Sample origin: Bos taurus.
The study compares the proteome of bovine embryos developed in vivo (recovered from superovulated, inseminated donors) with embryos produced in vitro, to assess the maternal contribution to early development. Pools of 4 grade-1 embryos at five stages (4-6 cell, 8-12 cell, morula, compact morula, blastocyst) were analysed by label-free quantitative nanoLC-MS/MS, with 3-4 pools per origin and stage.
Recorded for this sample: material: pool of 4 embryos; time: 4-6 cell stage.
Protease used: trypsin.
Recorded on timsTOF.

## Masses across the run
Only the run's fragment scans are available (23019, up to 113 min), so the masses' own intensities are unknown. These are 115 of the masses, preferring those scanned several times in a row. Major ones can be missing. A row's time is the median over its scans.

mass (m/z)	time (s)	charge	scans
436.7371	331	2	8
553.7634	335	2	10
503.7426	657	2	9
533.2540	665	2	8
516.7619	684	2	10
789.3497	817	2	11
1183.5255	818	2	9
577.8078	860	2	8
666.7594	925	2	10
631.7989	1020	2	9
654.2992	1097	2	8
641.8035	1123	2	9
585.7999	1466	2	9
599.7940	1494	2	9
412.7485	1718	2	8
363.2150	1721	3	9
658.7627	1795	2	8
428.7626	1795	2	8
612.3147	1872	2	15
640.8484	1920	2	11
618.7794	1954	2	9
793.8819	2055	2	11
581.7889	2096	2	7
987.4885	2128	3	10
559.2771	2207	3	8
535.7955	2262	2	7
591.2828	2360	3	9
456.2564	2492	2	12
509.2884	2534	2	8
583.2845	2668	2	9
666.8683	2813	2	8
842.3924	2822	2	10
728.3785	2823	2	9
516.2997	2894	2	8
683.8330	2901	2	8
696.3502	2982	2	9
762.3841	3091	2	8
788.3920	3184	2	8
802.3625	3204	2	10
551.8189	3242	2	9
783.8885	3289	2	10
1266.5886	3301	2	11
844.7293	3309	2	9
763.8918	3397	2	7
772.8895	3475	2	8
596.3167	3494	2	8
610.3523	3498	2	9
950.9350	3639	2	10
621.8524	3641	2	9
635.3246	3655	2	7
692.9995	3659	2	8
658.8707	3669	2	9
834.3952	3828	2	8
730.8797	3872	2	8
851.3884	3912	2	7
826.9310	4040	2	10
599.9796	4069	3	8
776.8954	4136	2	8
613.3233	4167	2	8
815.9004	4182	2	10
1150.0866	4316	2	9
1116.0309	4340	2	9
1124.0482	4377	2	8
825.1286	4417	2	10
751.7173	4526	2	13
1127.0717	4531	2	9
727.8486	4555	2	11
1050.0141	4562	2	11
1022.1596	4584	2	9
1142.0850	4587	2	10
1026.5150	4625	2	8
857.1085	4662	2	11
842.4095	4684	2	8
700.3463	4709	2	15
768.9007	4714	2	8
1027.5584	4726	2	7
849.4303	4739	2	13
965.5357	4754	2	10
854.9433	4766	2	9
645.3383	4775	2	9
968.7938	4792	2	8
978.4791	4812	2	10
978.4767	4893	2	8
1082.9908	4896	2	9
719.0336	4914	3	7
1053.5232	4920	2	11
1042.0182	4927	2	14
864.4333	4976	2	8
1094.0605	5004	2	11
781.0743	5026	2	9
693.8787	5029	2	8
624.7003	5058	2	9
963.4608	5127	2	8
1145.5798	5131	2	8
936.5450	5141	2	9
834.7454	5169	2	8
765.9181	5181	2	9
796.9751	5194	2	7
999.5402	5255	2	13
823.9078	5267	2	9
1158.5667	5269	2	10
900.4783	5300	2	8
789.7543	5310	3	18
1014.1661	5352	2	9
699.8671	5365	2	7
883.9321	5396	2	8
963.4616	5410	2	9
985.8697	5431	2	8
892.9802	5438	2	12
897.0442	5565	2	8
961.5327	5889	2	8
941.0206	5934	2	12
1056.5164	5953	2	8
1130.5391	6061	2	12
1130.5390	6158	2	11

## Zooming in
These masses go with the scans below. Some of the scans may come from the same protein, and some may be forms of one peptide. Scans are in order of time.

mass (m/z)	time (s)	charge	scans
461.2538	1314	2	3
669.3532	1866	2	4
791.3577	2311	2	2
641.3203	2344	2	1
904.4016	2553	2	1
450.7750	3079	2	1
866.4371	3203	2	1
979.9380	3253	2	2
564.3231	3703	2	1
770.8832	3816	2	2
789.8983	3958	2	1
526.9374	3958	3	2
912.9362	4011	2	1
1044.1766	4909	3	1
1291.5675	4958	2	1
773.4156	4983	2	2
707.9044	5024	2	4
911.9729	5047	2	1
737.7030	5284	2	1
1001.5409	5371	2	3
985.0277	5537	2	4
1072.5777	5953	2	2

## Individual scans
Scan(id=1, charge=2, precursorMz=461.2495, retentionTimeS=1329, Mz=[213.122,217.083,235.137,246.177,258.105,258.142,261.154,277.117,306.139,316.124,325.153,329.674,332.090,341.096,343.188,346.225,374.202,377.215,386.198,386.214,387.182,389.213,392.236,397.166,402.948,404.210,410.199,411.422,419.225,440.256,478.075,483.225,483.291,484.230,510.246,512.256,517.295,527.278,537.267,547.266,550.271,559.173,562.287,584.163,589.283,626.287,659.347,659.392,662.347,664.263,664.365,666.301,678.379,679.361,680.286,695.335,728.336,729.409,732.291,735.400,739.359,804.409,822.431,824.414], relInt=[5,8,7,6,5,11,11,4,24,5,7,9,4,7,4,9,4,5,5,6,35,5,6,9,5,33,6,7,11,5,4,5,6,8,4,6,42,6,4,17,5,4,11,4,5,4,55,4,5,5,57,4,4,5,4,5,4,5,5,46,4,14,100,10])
Fragment matches:
ion	m/z
int QE	258.105
b_3	258.142
y_3-H2O	386.198
y_3-NH3	387.182
int FIQ	389.213
y_3	404.210
int SAFI	419.225
y_4	517.295
y_5	664.365
y_6	735.400
y_7-H2O	804.409
y_7	822.431
Putative peptide: VSAFIQEK - 99%

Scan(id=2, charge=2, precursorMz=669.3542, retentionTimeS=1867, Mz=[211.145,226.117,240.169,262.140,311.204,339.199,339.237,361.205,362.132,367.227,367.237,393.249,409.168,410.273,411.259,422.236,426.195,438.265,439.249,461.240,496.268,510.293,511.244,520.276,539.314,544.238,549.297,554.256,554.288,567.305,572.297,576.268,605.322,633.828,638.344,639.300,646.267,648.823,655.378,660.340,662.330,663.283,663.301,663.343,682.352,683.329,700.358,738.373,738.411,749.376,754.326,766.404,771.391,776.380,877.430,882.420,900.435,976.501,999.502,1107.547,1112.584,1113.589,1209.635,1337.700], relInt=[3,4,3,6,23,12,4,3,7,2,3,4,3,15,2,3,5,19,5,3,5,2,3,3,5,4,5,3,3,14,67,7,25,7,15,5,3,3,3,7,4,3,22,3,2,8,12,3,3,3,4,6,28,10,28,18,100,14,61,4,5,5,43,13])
Fragment matches:
ion	m/z
b_3	226.117
y_2	262.140
a_4	311.204
b_4	339.199
y_3	361.205
a_5	410.273
int EAQP	426.195
b_5	438.265
int PLVE	439.249
a_6	539.314
b_6-H2O	549.297
y_5-H2O	554.288
b_6	567.305
y_5	572.297
y_11^2+	605.322
y_12^2+	633.828
b_7	638.344
precursor-H2O^2+	660.340
y_6-H2O	682.352
y_6-NH3	683.329
y_6	700.358
a_8	738.411
b_8-NH3	749.376
b_8	766.404
y_7	771.391
y_8-H2O	882.420
y_8	900.435
y_9	999.502
y_10	1112.584
y_10 isotope	1113.589
y_11	1209.635
precursor	1337.700
Putative peptide: AGPLVEAQPNVDK - 99%

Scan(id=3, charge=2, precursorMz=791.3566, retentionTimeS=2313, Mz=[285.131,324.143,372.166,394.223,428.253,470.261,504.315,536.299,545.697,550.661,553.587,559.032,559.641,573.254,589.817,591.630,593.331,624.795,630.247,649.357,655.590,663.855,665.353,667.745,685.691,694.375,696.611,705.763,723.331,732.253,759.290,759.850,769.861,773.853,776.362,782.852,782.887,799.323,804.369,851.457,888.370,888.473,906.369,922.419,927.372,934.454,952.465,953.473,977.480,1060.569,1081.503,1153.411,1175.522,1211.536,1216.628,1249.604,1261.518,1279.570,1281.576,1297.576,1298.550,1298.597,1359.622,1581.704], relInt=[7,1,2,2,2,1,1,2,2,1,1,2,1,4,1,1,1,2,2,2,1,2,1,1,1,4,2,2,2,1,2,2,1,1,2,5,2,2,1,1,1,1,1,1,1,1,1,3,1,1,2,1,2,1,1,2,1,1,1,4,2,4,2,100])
Fragment matches:
ion	m/z
b_2	285.131
b_3	372.166
y_5	593.331
b_5	630.247
y_6	694.375
b_6	759.290
precursor-NH3^2+	782.852
y_8-H2O	934.454
y_8	952.465
y_9	1081.503
y_11-H2O	1279.570
y_11	1297.576
precursor	1581.704
Putative peptide: HFSEEEETVTAFR - 99%

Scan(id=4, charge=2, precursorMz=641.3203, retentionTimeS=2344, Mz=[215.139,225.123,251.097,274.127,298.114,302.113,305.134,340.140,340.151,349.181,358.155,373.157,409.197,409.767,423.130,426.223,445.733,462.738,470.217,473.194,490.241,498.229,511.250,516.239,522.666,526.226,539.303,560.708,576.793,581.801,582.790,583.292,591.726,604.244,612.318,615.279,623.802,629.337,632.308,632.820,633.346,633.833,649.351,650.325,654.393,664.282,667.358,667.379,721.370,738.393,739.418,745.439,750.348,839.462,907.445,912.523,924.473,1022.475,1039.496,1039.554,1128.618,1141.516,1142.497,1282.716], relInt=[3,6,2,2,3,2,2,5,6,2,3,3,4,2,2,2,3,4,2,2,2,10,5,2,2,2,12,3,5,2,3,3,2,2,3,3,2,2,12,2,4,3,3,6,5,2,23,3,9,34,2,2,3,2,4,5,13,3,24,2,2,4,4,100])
Fragment matches:
ion	m/z
a_2	215.139
b_2-H2O	225.123
int DW	302.113
b_3-H2O	340.151
b_3	358.155
y_3-NH3	409.197
y_3	426.223
y_7^2+	462.738
y_8-H2O^2+	511.250
b_4-H2O	526.226
y_4	539.303
y_9^2+	576.793
b_5	615.279
precursor-H2O^2+	632.308
y_5-NH3	650.325
y_5	667.358
y_6-NH3	721.370
y_6	738.393
y_7-NH3	907.445
y_7	924.473
y_8-NH3	1022.475
y_8	1039.496
Putative peptide: EIDWAQLNHR - 99%

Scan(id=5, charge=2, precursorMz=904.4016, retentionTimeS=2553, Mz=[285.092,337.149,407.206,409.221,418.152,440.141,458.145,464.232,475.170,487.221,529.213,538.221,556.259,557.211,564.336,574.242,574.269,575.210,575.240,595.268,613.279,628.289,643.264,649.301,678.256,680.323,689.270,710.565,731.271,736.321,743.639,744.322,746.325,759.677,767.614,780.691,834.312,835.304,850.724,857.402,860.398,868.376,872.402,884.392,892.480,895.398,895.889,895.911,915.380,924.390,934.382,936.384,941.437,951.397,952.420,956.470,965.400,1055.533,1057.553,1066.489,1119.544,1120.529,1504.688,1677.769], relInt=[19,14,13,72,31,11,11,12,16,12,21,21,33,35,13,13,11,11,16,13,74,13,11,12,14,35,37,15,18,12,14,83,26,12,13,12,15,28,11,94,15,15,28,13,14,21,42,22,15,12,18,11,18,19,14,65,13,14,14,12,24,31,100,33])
Fragment matches:
ion	m/z
y_3	409.221
b_4	418.152
b_5-NH3	458.145
b_5	475.170
y_4	556.259
b_6-NH3	557.211
b_6	574.242
y_5	613.279
y_6-CH4SO	680.323
b_7	689.270
y_6	744.322
b_8-H2O	834.312
b_8-NH3	835.304
y_7	857.402
precursor-CH4SO^2+	872.402
precursor-H2O^2+	895.398
precursor-NH3^2+	895.889
b_9-NH3	934.382
b_9	951.397
y_8	956.470
y_9-CH4SO	1055.533
y_9	1119.544
y_13	1504.688
Putative peptide: SSENGVDYVIMGM[Oxidation]PHR - 99%

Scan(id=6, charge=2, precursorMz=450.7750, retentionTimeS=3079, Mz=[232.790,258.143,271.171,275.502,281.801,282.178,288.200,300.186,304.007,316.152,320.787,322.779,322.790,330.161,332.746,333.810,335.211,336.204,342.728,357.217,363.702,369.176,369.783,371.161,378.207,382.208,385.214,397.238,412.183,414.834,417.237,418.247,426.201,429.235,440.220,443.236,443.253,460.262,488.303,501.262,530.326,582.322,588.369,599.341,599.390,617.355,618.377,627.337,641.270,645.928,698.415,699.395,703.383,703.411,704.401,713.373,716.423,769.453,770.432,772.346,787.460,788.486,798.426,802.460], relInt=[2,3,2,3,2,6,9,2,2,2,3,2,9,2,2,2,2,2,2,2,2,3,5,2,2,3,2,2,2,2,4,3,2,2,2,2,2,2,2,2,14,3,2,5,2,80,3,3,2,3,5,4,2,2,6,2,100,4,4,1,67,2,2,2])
Fragment matches:
ion	m/z
int AVS	258.143
y_2-NH3	271.171
y_2	288.200
int SLE	330.161
y_3	417.237
y_4	530.326
y_5-H2O	599.341
y_5	617.355
y_6-H2O	698.415
y_6-NH3	699.395
y_6	716.423
y_7-H2O	769.453
y_7-NH3	770.432
y_7	787.460
Putative peptide: IAVSLELR - 99%

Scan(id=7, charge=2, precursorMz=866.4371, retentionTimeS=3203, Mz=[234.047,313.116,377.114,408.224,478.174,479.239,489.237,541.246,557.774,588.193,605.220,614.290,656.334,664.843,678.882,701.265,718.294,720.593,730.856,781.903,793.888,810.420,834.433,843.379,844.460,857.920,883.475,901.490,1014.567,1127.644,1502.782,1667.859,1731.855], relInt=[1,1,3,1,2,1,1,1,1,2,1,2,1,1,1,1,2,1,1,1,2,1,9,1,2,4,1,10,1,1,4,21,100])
Fragment matches:
ion	m/z
b_3	377.114
b_5-NH3	588.193
b_5	605.220
b_6-NH3	701.265
b_6	718.294
precursor-CH4SO^2+	834.433
y_7	844.460
precursor-NH3^2+	857.920
y_8-H2O	883.475
y_8	901.490
y_9	1014.567
y_10	1127.644
y_13	1502.782
precursor	1731.855
Putative peptide: NDM[Oxidation]VELLGPRPFAEK - 90%

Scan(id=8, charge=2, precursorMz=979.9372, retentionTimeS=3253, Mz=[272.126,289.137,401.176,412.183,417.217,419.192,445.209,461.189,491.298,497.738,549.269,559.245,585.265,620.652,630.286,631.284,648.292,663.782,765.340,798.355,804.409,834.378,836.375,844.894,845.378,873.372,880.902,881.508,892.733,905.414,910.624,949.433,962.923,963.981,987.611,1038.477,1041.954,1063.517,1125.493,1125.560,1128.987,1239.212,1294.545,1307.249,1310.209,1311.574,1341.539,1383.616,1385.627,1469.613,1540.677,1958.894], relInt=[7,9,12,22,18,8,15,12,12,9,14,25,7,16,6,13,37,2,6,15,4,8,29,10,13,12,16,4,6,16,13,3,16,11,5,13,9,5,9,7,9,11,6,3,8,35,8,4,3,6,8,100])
Fragment matches:
ion	m/z
b_3	272.126
b_4-H2O	401.176
b_4	419.192
b_6-H2O	559.245
b_7-H2O	630.286
b_7	648.292
y_7	804.409
b_8	834.378
y_9	1038.477
y_10	1125.493
y_11-NH3	1294.545
y_11	1311.574
b_14	1469.613
y_14	1540.677
Putative peptide: AEAFASAWSSM[Oxidation]GQETIEK - 90%

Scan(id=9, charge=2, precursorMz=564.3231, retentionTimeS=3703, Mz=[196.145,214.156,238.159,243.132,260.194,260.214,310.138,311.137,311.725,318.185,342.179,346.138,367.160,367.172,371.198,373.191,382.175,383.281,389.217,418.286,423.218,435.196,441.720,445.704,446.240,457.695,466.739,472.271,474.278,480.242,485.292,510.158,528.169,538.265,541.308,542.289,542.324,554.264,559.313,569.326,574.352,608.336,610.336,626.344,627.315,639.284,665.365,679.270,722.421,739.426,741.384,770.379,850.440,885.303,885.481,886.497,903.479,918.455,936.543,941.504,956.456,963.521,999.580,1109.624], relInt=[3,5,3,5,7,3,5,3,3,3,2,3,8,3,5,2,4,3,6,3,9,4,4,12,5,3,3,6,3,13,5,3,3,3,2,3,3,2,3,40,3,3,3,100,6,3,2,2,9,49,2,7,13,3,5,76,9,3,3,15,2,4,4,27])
Fragment matches:
ion	m/z
a_2	214.156
y_2	260.194
int PPD	310.138
int GPPD	367.160
b_3-H2O	371.198
b_3	389.217
int PPDI	423.218
y_4	472.271
b_5-H2O	541.308
b_5-NH3	542.289
b_5	559.313
y_5	569.326
y_6-H2O	608.336
y_6	626.344
y_7	739.426
b_8-H2O	850.440
y_8	886.497
b_9-H2O	963.521
y_9	999.580
Putative peptide: QIFIGPPDIK - 99%

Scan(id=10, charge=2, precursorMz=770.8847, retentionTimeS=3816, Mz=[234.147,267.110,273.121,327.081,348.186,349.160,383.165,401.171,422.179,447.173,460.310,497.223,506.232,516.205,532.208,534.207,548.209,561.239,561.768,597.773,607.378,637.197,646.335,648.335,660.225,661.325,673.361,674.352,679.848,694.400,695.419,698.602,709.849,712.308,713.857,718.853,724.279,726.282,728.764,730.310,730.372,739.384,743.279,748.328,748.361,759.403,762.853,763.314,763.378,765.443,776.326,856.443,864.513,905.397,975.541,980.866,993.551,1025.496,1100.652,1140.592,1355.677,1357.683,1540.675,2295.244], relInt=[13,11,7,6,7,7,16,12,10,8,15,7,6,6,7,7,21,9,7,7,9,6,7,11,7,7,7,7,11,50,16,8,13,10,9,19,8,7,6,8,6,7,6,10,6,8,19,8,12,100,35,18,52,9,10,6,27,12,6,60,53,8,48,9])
Fragment matches:
ion	m/z
y_2	234.147
b_3	273.121
int SFL	348.186
b_4-H2O	383.165
b_4	401.171
y_4	460.310
b_5	548.209
y_5	607.378
b_6-NH3	660.225
y_6	694.400
y_13^2+	713.857
a_7	748.328
y_7	765.443
b_7	776.326
y_8	864.513
y_9-H2O	975.541
y_9	993.551
y_10	1140.592
y_12	1355.677
Putative peptide: NASQM[Oxidation]EVASFLLSK - 99%

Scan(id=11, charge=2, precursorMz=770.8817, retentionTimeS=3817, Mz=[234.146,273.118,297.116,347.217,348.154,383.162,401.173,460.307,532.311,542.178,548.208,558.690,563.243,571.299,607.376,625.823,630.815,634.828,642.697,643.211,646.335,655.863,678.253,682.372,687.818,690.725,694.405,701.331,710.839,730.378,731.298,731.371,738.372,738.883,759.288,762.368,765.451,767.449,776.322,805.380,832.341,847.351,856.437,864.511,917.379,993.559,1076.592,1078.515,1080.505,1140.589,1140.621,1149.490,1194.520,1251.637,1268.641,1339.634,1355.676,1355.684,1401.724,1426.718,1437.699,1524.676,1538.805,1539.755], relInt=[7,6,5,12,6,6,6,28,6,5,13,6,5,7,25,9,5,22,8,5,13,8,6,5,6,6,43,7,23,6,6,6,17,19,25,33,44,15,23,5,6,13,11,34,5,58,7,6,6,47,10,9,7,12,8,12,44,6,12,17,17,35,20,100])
The same precursor as scan 10 and at about the same time. Recurring here: scan 10's y_4, y_5, y_6, y_7, y_8, y_9, y_10 and y_12.
Fragment matches:
ion	m/z
y_2	234.146
b_3	273.118
b_4-H2O	383.162
b_4	401.173
y_4	460.307
b_5	548.208
y_5	607.376
y_11-H2O^2+	625.823
y_11^2+	634.828
y_6	694.405
precursor-CH4SO^2+	738.883
b_7-NH3	759.288
precursor-NH3^2+	762.368
y_7	765.451
b_7	776.322
b_8	847.351
y_8	864.511
b_9-NH3	917.379
y_9	993.559
y_10-CH4SO	1076.592
y_10	1140.589
b_11	1194.520
y_11-NH3	1251.637
y_11	1268.641
y_12	1355.684
y_13	1426.718
Putative peptide: NASQM[Oxidation]EVASFLLSK - 99%

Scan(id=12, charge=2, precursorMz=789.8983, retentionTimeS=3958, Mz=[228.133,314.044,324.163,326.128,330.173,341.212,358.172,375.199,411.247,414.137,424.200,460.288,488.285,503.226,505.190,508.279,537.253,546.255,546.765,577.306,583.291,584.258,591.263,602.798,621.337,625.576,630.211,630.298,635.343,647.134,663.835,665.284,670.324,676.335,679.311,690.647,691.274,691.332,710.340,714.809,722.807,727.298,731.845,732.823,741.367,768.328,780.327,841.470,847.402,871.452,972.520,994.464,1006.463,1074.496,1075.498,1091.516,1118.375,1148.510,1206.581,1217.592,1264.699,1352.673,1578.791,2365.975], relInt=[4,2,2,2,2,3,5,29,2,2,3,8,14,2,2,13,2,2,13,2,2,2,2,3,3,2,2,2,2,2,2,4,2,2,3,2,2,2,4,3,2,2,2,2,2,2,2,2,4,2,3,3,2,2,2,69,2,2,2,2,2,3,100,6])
Fragment matches:
ion	m/z
b_2	228.133
b_3-NH3	358.172
b_3	375.199
y_7^2+	424.200
a_4	460.288
b_4	488.285
y_4	508.279
y_9-H2O^2+	537.253
y_9^2+	546.255
y_10^2+	602.798
y_11^2+	676.335
y_6	710.340
y_12-NH3^2+	731.845
y_7	847.402
y_8	994.464
y_9-NH3	1074.496
y_9-NH3 isotope	1075.498
y_9	1091.516
precursor	1578.791
Putative peptide: VQFIPFHSDLGYR - 99%

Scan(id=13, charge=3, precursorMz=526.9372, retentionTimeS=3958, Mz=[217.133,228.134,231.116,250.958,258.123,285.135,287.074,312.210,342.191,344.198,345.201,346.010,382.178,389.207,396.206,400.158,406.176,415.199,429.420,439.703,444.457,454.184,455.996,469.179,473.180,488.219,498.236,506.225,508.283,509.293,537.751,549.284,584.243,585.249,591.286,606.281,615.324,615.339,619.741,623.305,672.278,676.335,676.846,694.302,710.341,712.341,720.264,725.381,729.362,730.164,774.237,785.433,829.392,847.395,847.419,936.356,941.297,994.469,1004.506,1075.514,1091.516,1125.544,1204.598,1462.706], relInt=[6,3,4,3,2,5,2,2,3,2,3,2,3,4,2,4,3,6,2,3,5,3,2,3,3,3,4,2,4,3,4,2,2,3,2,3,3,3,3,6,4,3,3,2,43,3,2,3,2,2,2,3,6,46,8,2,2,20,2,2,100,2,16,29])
The same neutral mass as scan 12, in a different charge state and at about the same time. The peaks in common include scan 12's b_2, y_4, y_6, y_7, y_8, y_9 and y_11^2+.
Fragment matches:
ion	m/z
b_2	228.134
y_7-H2O^2+	415.199
y_4	508.283
y_9-NH3^2+	537.751
int PFHSD	584.243
y_5-NH3	606.281
y_5	623.305
y_11^2+	676.335
y_6	710.341
y_7-H2O	829.392
y_7	847.395
y_8	994.469
y_9	1091.516
y_10	1204.598
y_12-NH3	1462.706
Putative peptide: VQFIPFHSDLGYR - 99%

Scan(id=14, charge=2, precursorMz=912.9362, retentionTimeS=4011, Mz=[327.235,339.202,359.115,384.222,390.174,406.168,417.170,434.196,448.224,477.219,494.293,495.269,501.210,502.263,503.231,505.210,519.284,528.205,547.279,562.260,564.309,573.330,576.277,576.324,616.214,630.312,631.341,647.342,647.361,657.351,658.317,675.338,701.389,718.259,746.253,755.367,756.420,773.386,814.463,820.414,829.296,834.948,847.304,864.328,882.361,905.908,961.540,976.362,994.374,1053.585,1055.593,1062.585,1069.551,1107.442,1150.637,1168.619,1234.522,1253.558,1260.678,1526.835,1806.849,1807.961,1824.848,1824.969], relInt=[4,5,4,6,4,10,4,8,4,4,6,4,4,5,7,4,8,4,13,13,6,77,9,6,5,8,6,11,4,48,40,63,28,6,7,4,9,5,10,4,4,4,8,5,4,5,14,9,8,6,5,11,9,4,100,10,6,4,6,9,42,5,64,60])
Fragment matches:
ion	m/z
int LQP	339.202
int NDE	359.115
b_3	390.174
y_5	573.330
y_6	701.389
b_6-NH3	746.253
y_7	814.463
b_7-NH3	847.304
b_7	864.328
y_8	961.540
b_8-NH3	994.374
y_9	1062.585
b_10-H2O	1234.522
Putative peptide: QFNDEETFLQPSLTR - 99%

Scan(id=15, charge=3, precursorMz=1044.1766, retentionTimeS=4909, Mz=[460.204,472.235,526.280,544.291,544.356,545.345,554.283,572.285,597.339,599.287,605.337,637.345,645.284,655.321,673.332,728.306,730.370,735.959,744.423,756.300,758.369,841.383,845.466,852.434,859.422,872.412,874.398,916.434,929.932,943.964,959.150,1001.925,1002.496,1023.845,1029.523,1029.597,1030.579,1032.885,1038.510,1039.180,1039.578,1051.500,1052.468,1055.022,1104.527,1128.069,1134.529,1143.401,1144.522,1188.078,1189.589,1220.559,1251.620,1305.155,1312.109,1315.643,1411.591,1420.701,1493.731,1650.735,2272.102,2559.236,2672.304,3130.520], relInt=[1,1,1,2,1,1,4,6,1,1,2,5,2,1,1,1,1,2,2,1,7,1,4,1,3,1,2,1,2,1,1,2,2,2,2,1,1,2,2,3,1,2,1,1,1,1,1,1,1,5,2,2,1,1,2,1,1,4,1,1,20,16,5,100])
Fragment matches:
ion	m/z
y_5	544.356
b_5-H2O	554.283
b_5	572.285
y_12^2+	637.345
a_6	730.370
y_7	744.423
b_6	758.369
y_8	845.466
b_7	859.422
b_8	916.434
b_9	1029.523
y_10	1029.597
precursor-NH3^3+	1038.510
b_18^2+	1051.500
y_21-NH3^2+	1128.069
b_20-H2O^2+	1134.529
b_22-H2O^2+	1220.559
y_13	1420.701
y_21	2272.102
y_23	2559.236
y_24	2672.304
precursor	3130.520
Putative peptide: LEDTLWTGLTDTHVQM[Oxidation]PM[Oxidation]AITAENLAVK - 90%

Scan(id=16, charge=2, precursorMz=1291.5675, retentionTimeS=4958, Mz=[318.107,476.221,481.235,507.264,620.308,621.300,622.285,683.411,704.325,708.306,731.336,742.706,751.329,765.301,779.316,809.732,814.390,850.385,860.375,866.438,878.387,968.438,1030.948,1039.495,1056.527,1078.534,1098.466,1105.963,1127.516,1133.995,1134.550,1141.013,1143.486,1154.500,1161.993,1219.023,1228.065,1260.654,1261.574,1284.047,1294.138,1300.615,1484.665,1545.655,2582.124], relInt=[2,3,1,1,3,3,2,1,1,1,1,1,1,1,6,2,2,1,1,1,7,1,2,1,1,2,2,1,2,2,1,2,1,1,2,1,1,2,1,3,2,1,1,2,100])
Fragment matches:
ion	m/z
b_4	476.221
y_5	620.308
a_7	751.329
b_7	779.316
b_8-CH4SO	814.390
b_8-H2O	860.375
y_7	866.438
b_8	878.387
b_10	1098.466
y_10-NH3	1134.550
y_13	1484.665
precursor	2582.124
Putative peptide: IM[Oxidation]QSSSEVGYDAM[Oxidation]LGDFVNMVEK - 90%

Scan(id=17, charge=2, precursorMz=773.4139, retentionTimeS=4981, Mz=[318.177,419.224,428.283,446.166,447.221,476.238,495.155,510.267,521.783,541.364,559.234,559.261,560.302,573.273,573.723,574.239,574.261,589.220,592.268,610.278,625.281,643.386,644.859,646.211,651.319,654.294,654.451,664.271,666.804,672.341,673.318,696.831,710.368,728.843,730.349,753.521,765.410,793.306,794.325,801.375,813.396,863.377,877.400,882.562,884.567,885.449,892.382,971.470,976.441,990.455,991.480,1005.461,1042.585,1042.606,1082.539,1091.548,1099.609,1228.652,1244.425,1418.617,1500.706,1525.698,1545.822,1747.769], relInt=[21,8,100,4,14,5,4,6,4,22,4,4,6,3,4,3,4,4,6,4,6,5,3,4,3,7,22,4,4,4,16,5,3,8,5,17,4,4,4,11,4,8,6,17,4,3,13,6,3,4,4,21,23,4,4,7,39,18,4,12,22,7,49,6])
Fragment matches:
ion	m/z
b_3	318.177
a_4	419.224
y_4	428.283
int GC[Carbamidomethyl]EV	446.166
b_4	447.221
y_5	541.364
y_6	654.451
b_6	664.271
y_7	753.521
b_7	793.306
y_8	882.562
b_8	892.382
b_9	1005.461
y_9	1042.585
y_10	1099.609
y_11	1228.652
precursor	1545.822
Putative peptide: FGLEGC[Carbamidomethyl]EVLIPALK - 99%

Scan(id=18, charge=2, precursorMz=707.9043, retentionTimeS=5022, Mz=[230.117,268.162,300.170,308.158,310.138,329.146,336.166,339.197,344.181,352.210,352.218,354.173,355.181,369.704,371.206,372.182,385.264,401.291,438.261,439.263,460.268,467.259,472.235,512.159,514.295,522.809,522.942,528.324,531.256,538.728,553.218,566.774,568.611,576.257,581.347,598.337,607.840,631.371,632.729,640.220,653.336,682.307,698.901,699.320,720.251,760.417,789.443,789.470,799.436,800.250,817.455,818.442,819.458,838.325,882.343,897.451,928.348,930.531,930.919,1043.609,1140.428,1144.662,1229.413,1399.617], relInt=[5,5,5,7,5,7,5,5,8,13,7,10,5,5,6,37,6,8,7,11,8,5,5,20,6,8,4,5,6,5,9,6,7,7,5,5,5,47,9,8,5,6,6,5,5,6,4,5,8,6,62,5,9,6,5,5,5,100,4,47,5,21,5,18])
Fragment matches:
ion	m/z
int LW	300.170
int TEL	344.181
b_4-H2O	354.173
b_4	372.182
y_3	401.291
b_5-H2O	467.259
int TLLW	514.295
y_5	631.371
precursor-H2O^2+	698.901
y_6-H2O	799.436
y_6	817.455
y_7	930.531
y_8	1043.609
y_9	1144.662
Putative peptide: AAQTLLWTELIR - 99%

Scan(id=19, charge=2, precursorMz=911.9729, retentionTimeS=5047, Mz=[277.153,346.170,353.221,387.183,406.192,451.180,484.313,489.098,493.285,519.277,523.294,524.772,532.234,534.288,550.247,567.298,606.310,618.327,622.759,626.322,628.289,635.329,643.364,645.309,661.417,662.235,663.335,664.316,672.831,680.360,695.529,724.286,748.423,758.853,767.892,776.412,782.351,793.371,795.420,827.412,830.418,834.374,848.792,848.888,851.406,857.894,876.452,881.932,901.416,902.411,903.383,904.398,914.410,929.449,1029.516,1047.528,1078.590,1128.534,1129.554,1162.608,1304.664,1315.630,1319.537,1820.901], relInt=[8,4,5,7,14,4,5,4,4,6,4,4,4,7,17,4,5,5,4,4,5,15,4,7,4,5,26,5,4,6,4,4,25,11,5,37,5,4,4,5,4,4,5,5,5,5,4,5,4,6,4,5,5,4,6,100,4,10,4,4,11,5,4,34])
Fragment matches:
ion	m/z
b_2	277.153
int EISG	387.183
b_3	406.192
b_4	519.277
b_5	606.310
b_6	663.335
a_7	748.423
b_7	776.412
y_7-NH3	834.374
y_7	851.406
y_9-H2O	1029.516
y_9	1047.528
y_12	1304.664
Putative peptide: LYEISGIPVEDIEFAK - 90%

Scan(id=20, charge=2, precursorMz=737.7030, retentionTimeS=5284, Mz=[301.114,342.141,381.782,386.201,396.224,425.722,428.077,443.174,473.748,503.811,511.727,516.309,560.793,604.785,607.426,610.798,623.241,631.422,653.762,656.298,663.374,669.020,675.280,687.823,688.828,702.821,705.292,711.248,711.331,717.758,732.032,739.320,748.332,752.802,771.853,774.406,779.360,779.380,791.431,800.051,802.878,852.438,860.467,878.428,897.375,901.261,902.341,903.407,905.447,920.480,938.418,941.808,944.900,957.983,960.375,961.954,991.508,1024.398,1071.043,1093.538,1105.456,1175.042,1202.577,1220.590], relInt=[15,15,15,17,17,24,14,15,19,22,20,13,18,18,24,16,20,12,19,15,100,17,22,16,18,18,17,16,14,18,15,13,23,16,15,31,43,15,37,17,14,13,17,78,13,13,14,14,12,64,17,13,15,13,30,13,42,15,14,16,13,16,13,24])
Fragment matches: no ion series assigned
Putative peptide: unassigned

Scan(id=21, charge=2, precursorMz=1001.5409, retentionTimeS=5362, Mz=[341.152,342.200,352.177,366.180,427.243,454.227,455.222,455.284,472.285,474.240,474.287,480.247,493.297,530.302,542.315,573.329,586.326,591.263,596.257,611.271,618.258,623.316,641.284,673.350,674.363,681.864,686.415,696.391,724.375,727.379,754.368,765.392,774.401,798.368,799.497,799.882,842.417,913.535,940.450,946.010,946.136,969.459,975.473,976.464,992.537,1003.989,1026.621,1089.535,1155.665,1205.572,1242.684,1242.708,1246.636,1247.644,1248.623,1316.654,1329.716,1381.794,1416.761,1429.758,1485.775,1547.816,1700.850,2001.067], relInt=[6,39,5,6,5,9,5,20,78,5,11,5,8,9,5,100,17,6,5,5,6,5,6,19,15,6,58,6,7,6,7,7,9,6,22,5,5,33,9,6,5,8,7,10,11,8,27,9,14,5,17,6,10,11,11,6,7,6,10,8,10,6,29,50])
Fragment matches:
ion	m/z
b_3	342.200
b_4	455.284
y_4	472.285
y_5	573.329
b_5	586.326
b_6	673.350
y_6	686.415
y_14-H2O^2+	765.392
y_14^2+	774.401
y_7	799.497
y_8	913.535
b_9	976.464
precursor-H2O^2+	992.537
y_9	1026.621
b_10	1089.535
y_10	1155.665
y_11	1242.708
b_12	1316.654
y_12	1329.716
y_13	1416.761
b_13	1429.758
y_14	1547.816
Putative peptide: LVELMSSSELNILTPSLR - 99%

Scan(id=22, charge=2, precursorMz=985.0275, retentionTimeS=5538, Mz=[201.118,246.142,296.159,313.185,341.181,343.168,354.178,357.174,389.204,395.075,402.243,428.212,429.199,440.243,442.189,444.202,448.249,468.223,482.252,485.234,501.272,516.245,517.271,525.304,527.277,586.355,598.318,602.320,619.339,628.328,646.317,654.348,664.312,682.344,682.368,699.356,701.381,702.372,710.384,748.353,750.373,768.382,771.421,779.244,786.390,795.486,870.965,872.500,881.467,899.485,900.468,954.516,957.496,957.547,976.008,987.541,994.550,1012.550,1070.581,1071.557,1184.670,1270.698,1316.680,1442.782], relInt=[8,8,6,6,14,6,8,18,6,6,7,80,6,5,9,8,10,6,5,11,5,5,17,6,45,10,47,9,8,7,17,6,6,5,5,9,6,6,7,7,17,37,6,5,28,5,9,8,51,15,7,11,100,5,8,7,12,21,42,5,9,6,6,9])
Fragment matches:
ion	m/z
int IQA	313.185
b_3	357.174
y_3	402.243
b_4	428.212
y_4	517.271
b_5	527.277
b_6	598.318
y_5	646.317
b_7-NH3	682.344
b_7	699.356
b_8-H2O	768.382
y_14^2+	771.421
b_8	786.390
y_16^2+	870.965
b_9-H2O	881.467
b_9	899.485
y_8	957.496
precursor-H2O^2+	976.008
b_10-H2O	994.550
b_10	1012.550
y_9	1070.581
y_11	1270.698
y_13	1442.782
Putative peptide: DIQAVATSLLPLTEDNLR - 99%

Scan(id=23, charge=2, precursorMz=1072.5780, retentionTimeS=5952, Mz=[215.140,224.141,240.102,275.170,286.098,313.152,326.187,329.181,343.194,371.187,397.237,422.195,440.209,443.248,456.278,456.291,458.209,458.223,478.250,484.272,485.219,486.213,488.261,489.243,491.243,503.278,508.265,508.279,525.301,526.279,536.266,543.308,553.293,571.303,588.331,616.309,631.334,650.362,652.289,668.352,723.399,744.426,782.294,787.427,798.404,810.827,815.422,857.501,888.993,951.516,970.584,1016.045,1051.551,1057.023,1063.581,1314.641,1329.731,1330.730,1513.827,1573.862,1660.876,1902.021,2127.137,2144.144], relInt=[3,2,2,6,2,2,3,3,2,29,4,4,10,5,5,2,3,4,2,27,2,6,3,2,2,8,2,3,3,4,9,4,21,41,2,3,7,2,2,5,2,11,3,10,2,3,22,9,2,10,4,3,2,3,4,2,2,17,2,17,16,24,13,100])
Fragment matches:
ion	m/z
a_2	215.140
y_2	275.170
int QLS	329.181
a_3	343.194
b_3	371.187
a_4	456.278
int EQLS	458.223
b_4	484.272
int PFPF	489.243
y_4	503.278
y_9^2+	543.308
b_5-H2O	553.293
b_5	571.303
y_5	631.334
b_6	668.352
y_6	744.426
y_13^2+	787.427
b_7-NH3	798.404
b_7	815.422
y_7	857.501
y_16^2+	951.516
y_8	970.584
y_17^2+	1016.045
precursor-H2O^2+	1063.581
y_11	1329.731
b_13	1513.827
y_13	1573.862
y_14	1660.876
y_16	1902.021
precursor	2144.144
Putative peptide: IEQLSPFPFDLLLQEVQK - 99%

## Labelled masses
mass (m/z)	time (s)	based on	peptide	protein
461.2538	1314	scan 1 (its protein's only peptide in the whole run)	VSAFIQEK	BCAR4 (rests on one peptide)
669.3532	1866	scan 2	AGPLVEAQPNVDK	OGDH
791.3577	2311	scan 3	HFSEEEETVTAFR	KPNA7
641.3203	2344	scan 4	EIDWAQLNHR	PRKCH
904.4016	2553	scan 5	SSENGVDYVIMGM[Oxidation]PHR	OGDH
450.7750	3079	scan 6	IAVSLELR	KPNA7
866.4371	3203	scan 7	NDM[Oxidation]VELLGPRPFAEK	AFG3L2
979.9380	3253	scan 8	AEAFASAWSSM[Oxidation]GQETIEK	COMMD10
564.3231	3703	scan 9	QIFIGPPDIK	AFG3L2
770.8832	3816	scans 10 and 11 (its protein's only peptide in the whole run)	NASQM[Oxidation]EVASFLLSK	CDC20 (rests on one peptide)
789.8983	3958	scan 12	VQFIPFHSDLGYR	ABHD12
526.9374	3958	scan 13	VQFIPFHSDLGYR	ABHD12
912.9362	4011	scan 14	QFNDEETFLQPSLTR	STX17
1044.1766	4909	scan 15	LEDTLWTGLTDTHVQM[Oxidation]PM[Oxidation]AITAENLAVK	ACAA2
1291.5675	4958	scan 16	IM[Oxidation]QSSSEVGYDAM[Oxidation]LGDFVNMVEK	HSPD1
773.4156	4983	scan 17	FGLEGC[Carbamidomethyl]EVLIPALK	OGDH
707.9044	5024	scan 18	AAQTLLWTELIR	NDUFS8
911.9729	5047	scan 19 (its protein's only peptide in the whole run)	LYEISGIPVEDIEFAK	USP47 (rests on one peptide)
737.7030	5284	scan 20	unlabelled	-
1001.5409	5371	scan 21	LVELMSSSELNILTPSLR	KPNA7
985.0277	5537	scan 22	DIQAVATSLLPLTEDNLR	SHFL
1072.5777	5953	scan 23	IEQLSPFPFDLLLQEVQK	OGDH

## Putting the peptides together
- Scans 2, 5, 17 and 23: 4 peptides of 2-oxoglutarate dehydrogenase complex component E1 (OGDH, Q148N0). These scans cover residues 110-122, 278-291, 297-312 and 930-947 of its 1023 residues.
- Scans 3, 6 and 21: 3 peptides of Importin subunit alpha-8 (KPNA7, C1JZ66). These scans cover residues 29-36, 285-302 and 482-494 of its 522 residues.
- Scans 7 and 9: 2 peptides of Mitochondrial inner membrane m-AAA protease component AFG3L2 (AFG3L2, Q2KJI7). These scans cover residues 473-482 and 740-754 of its 805 residues.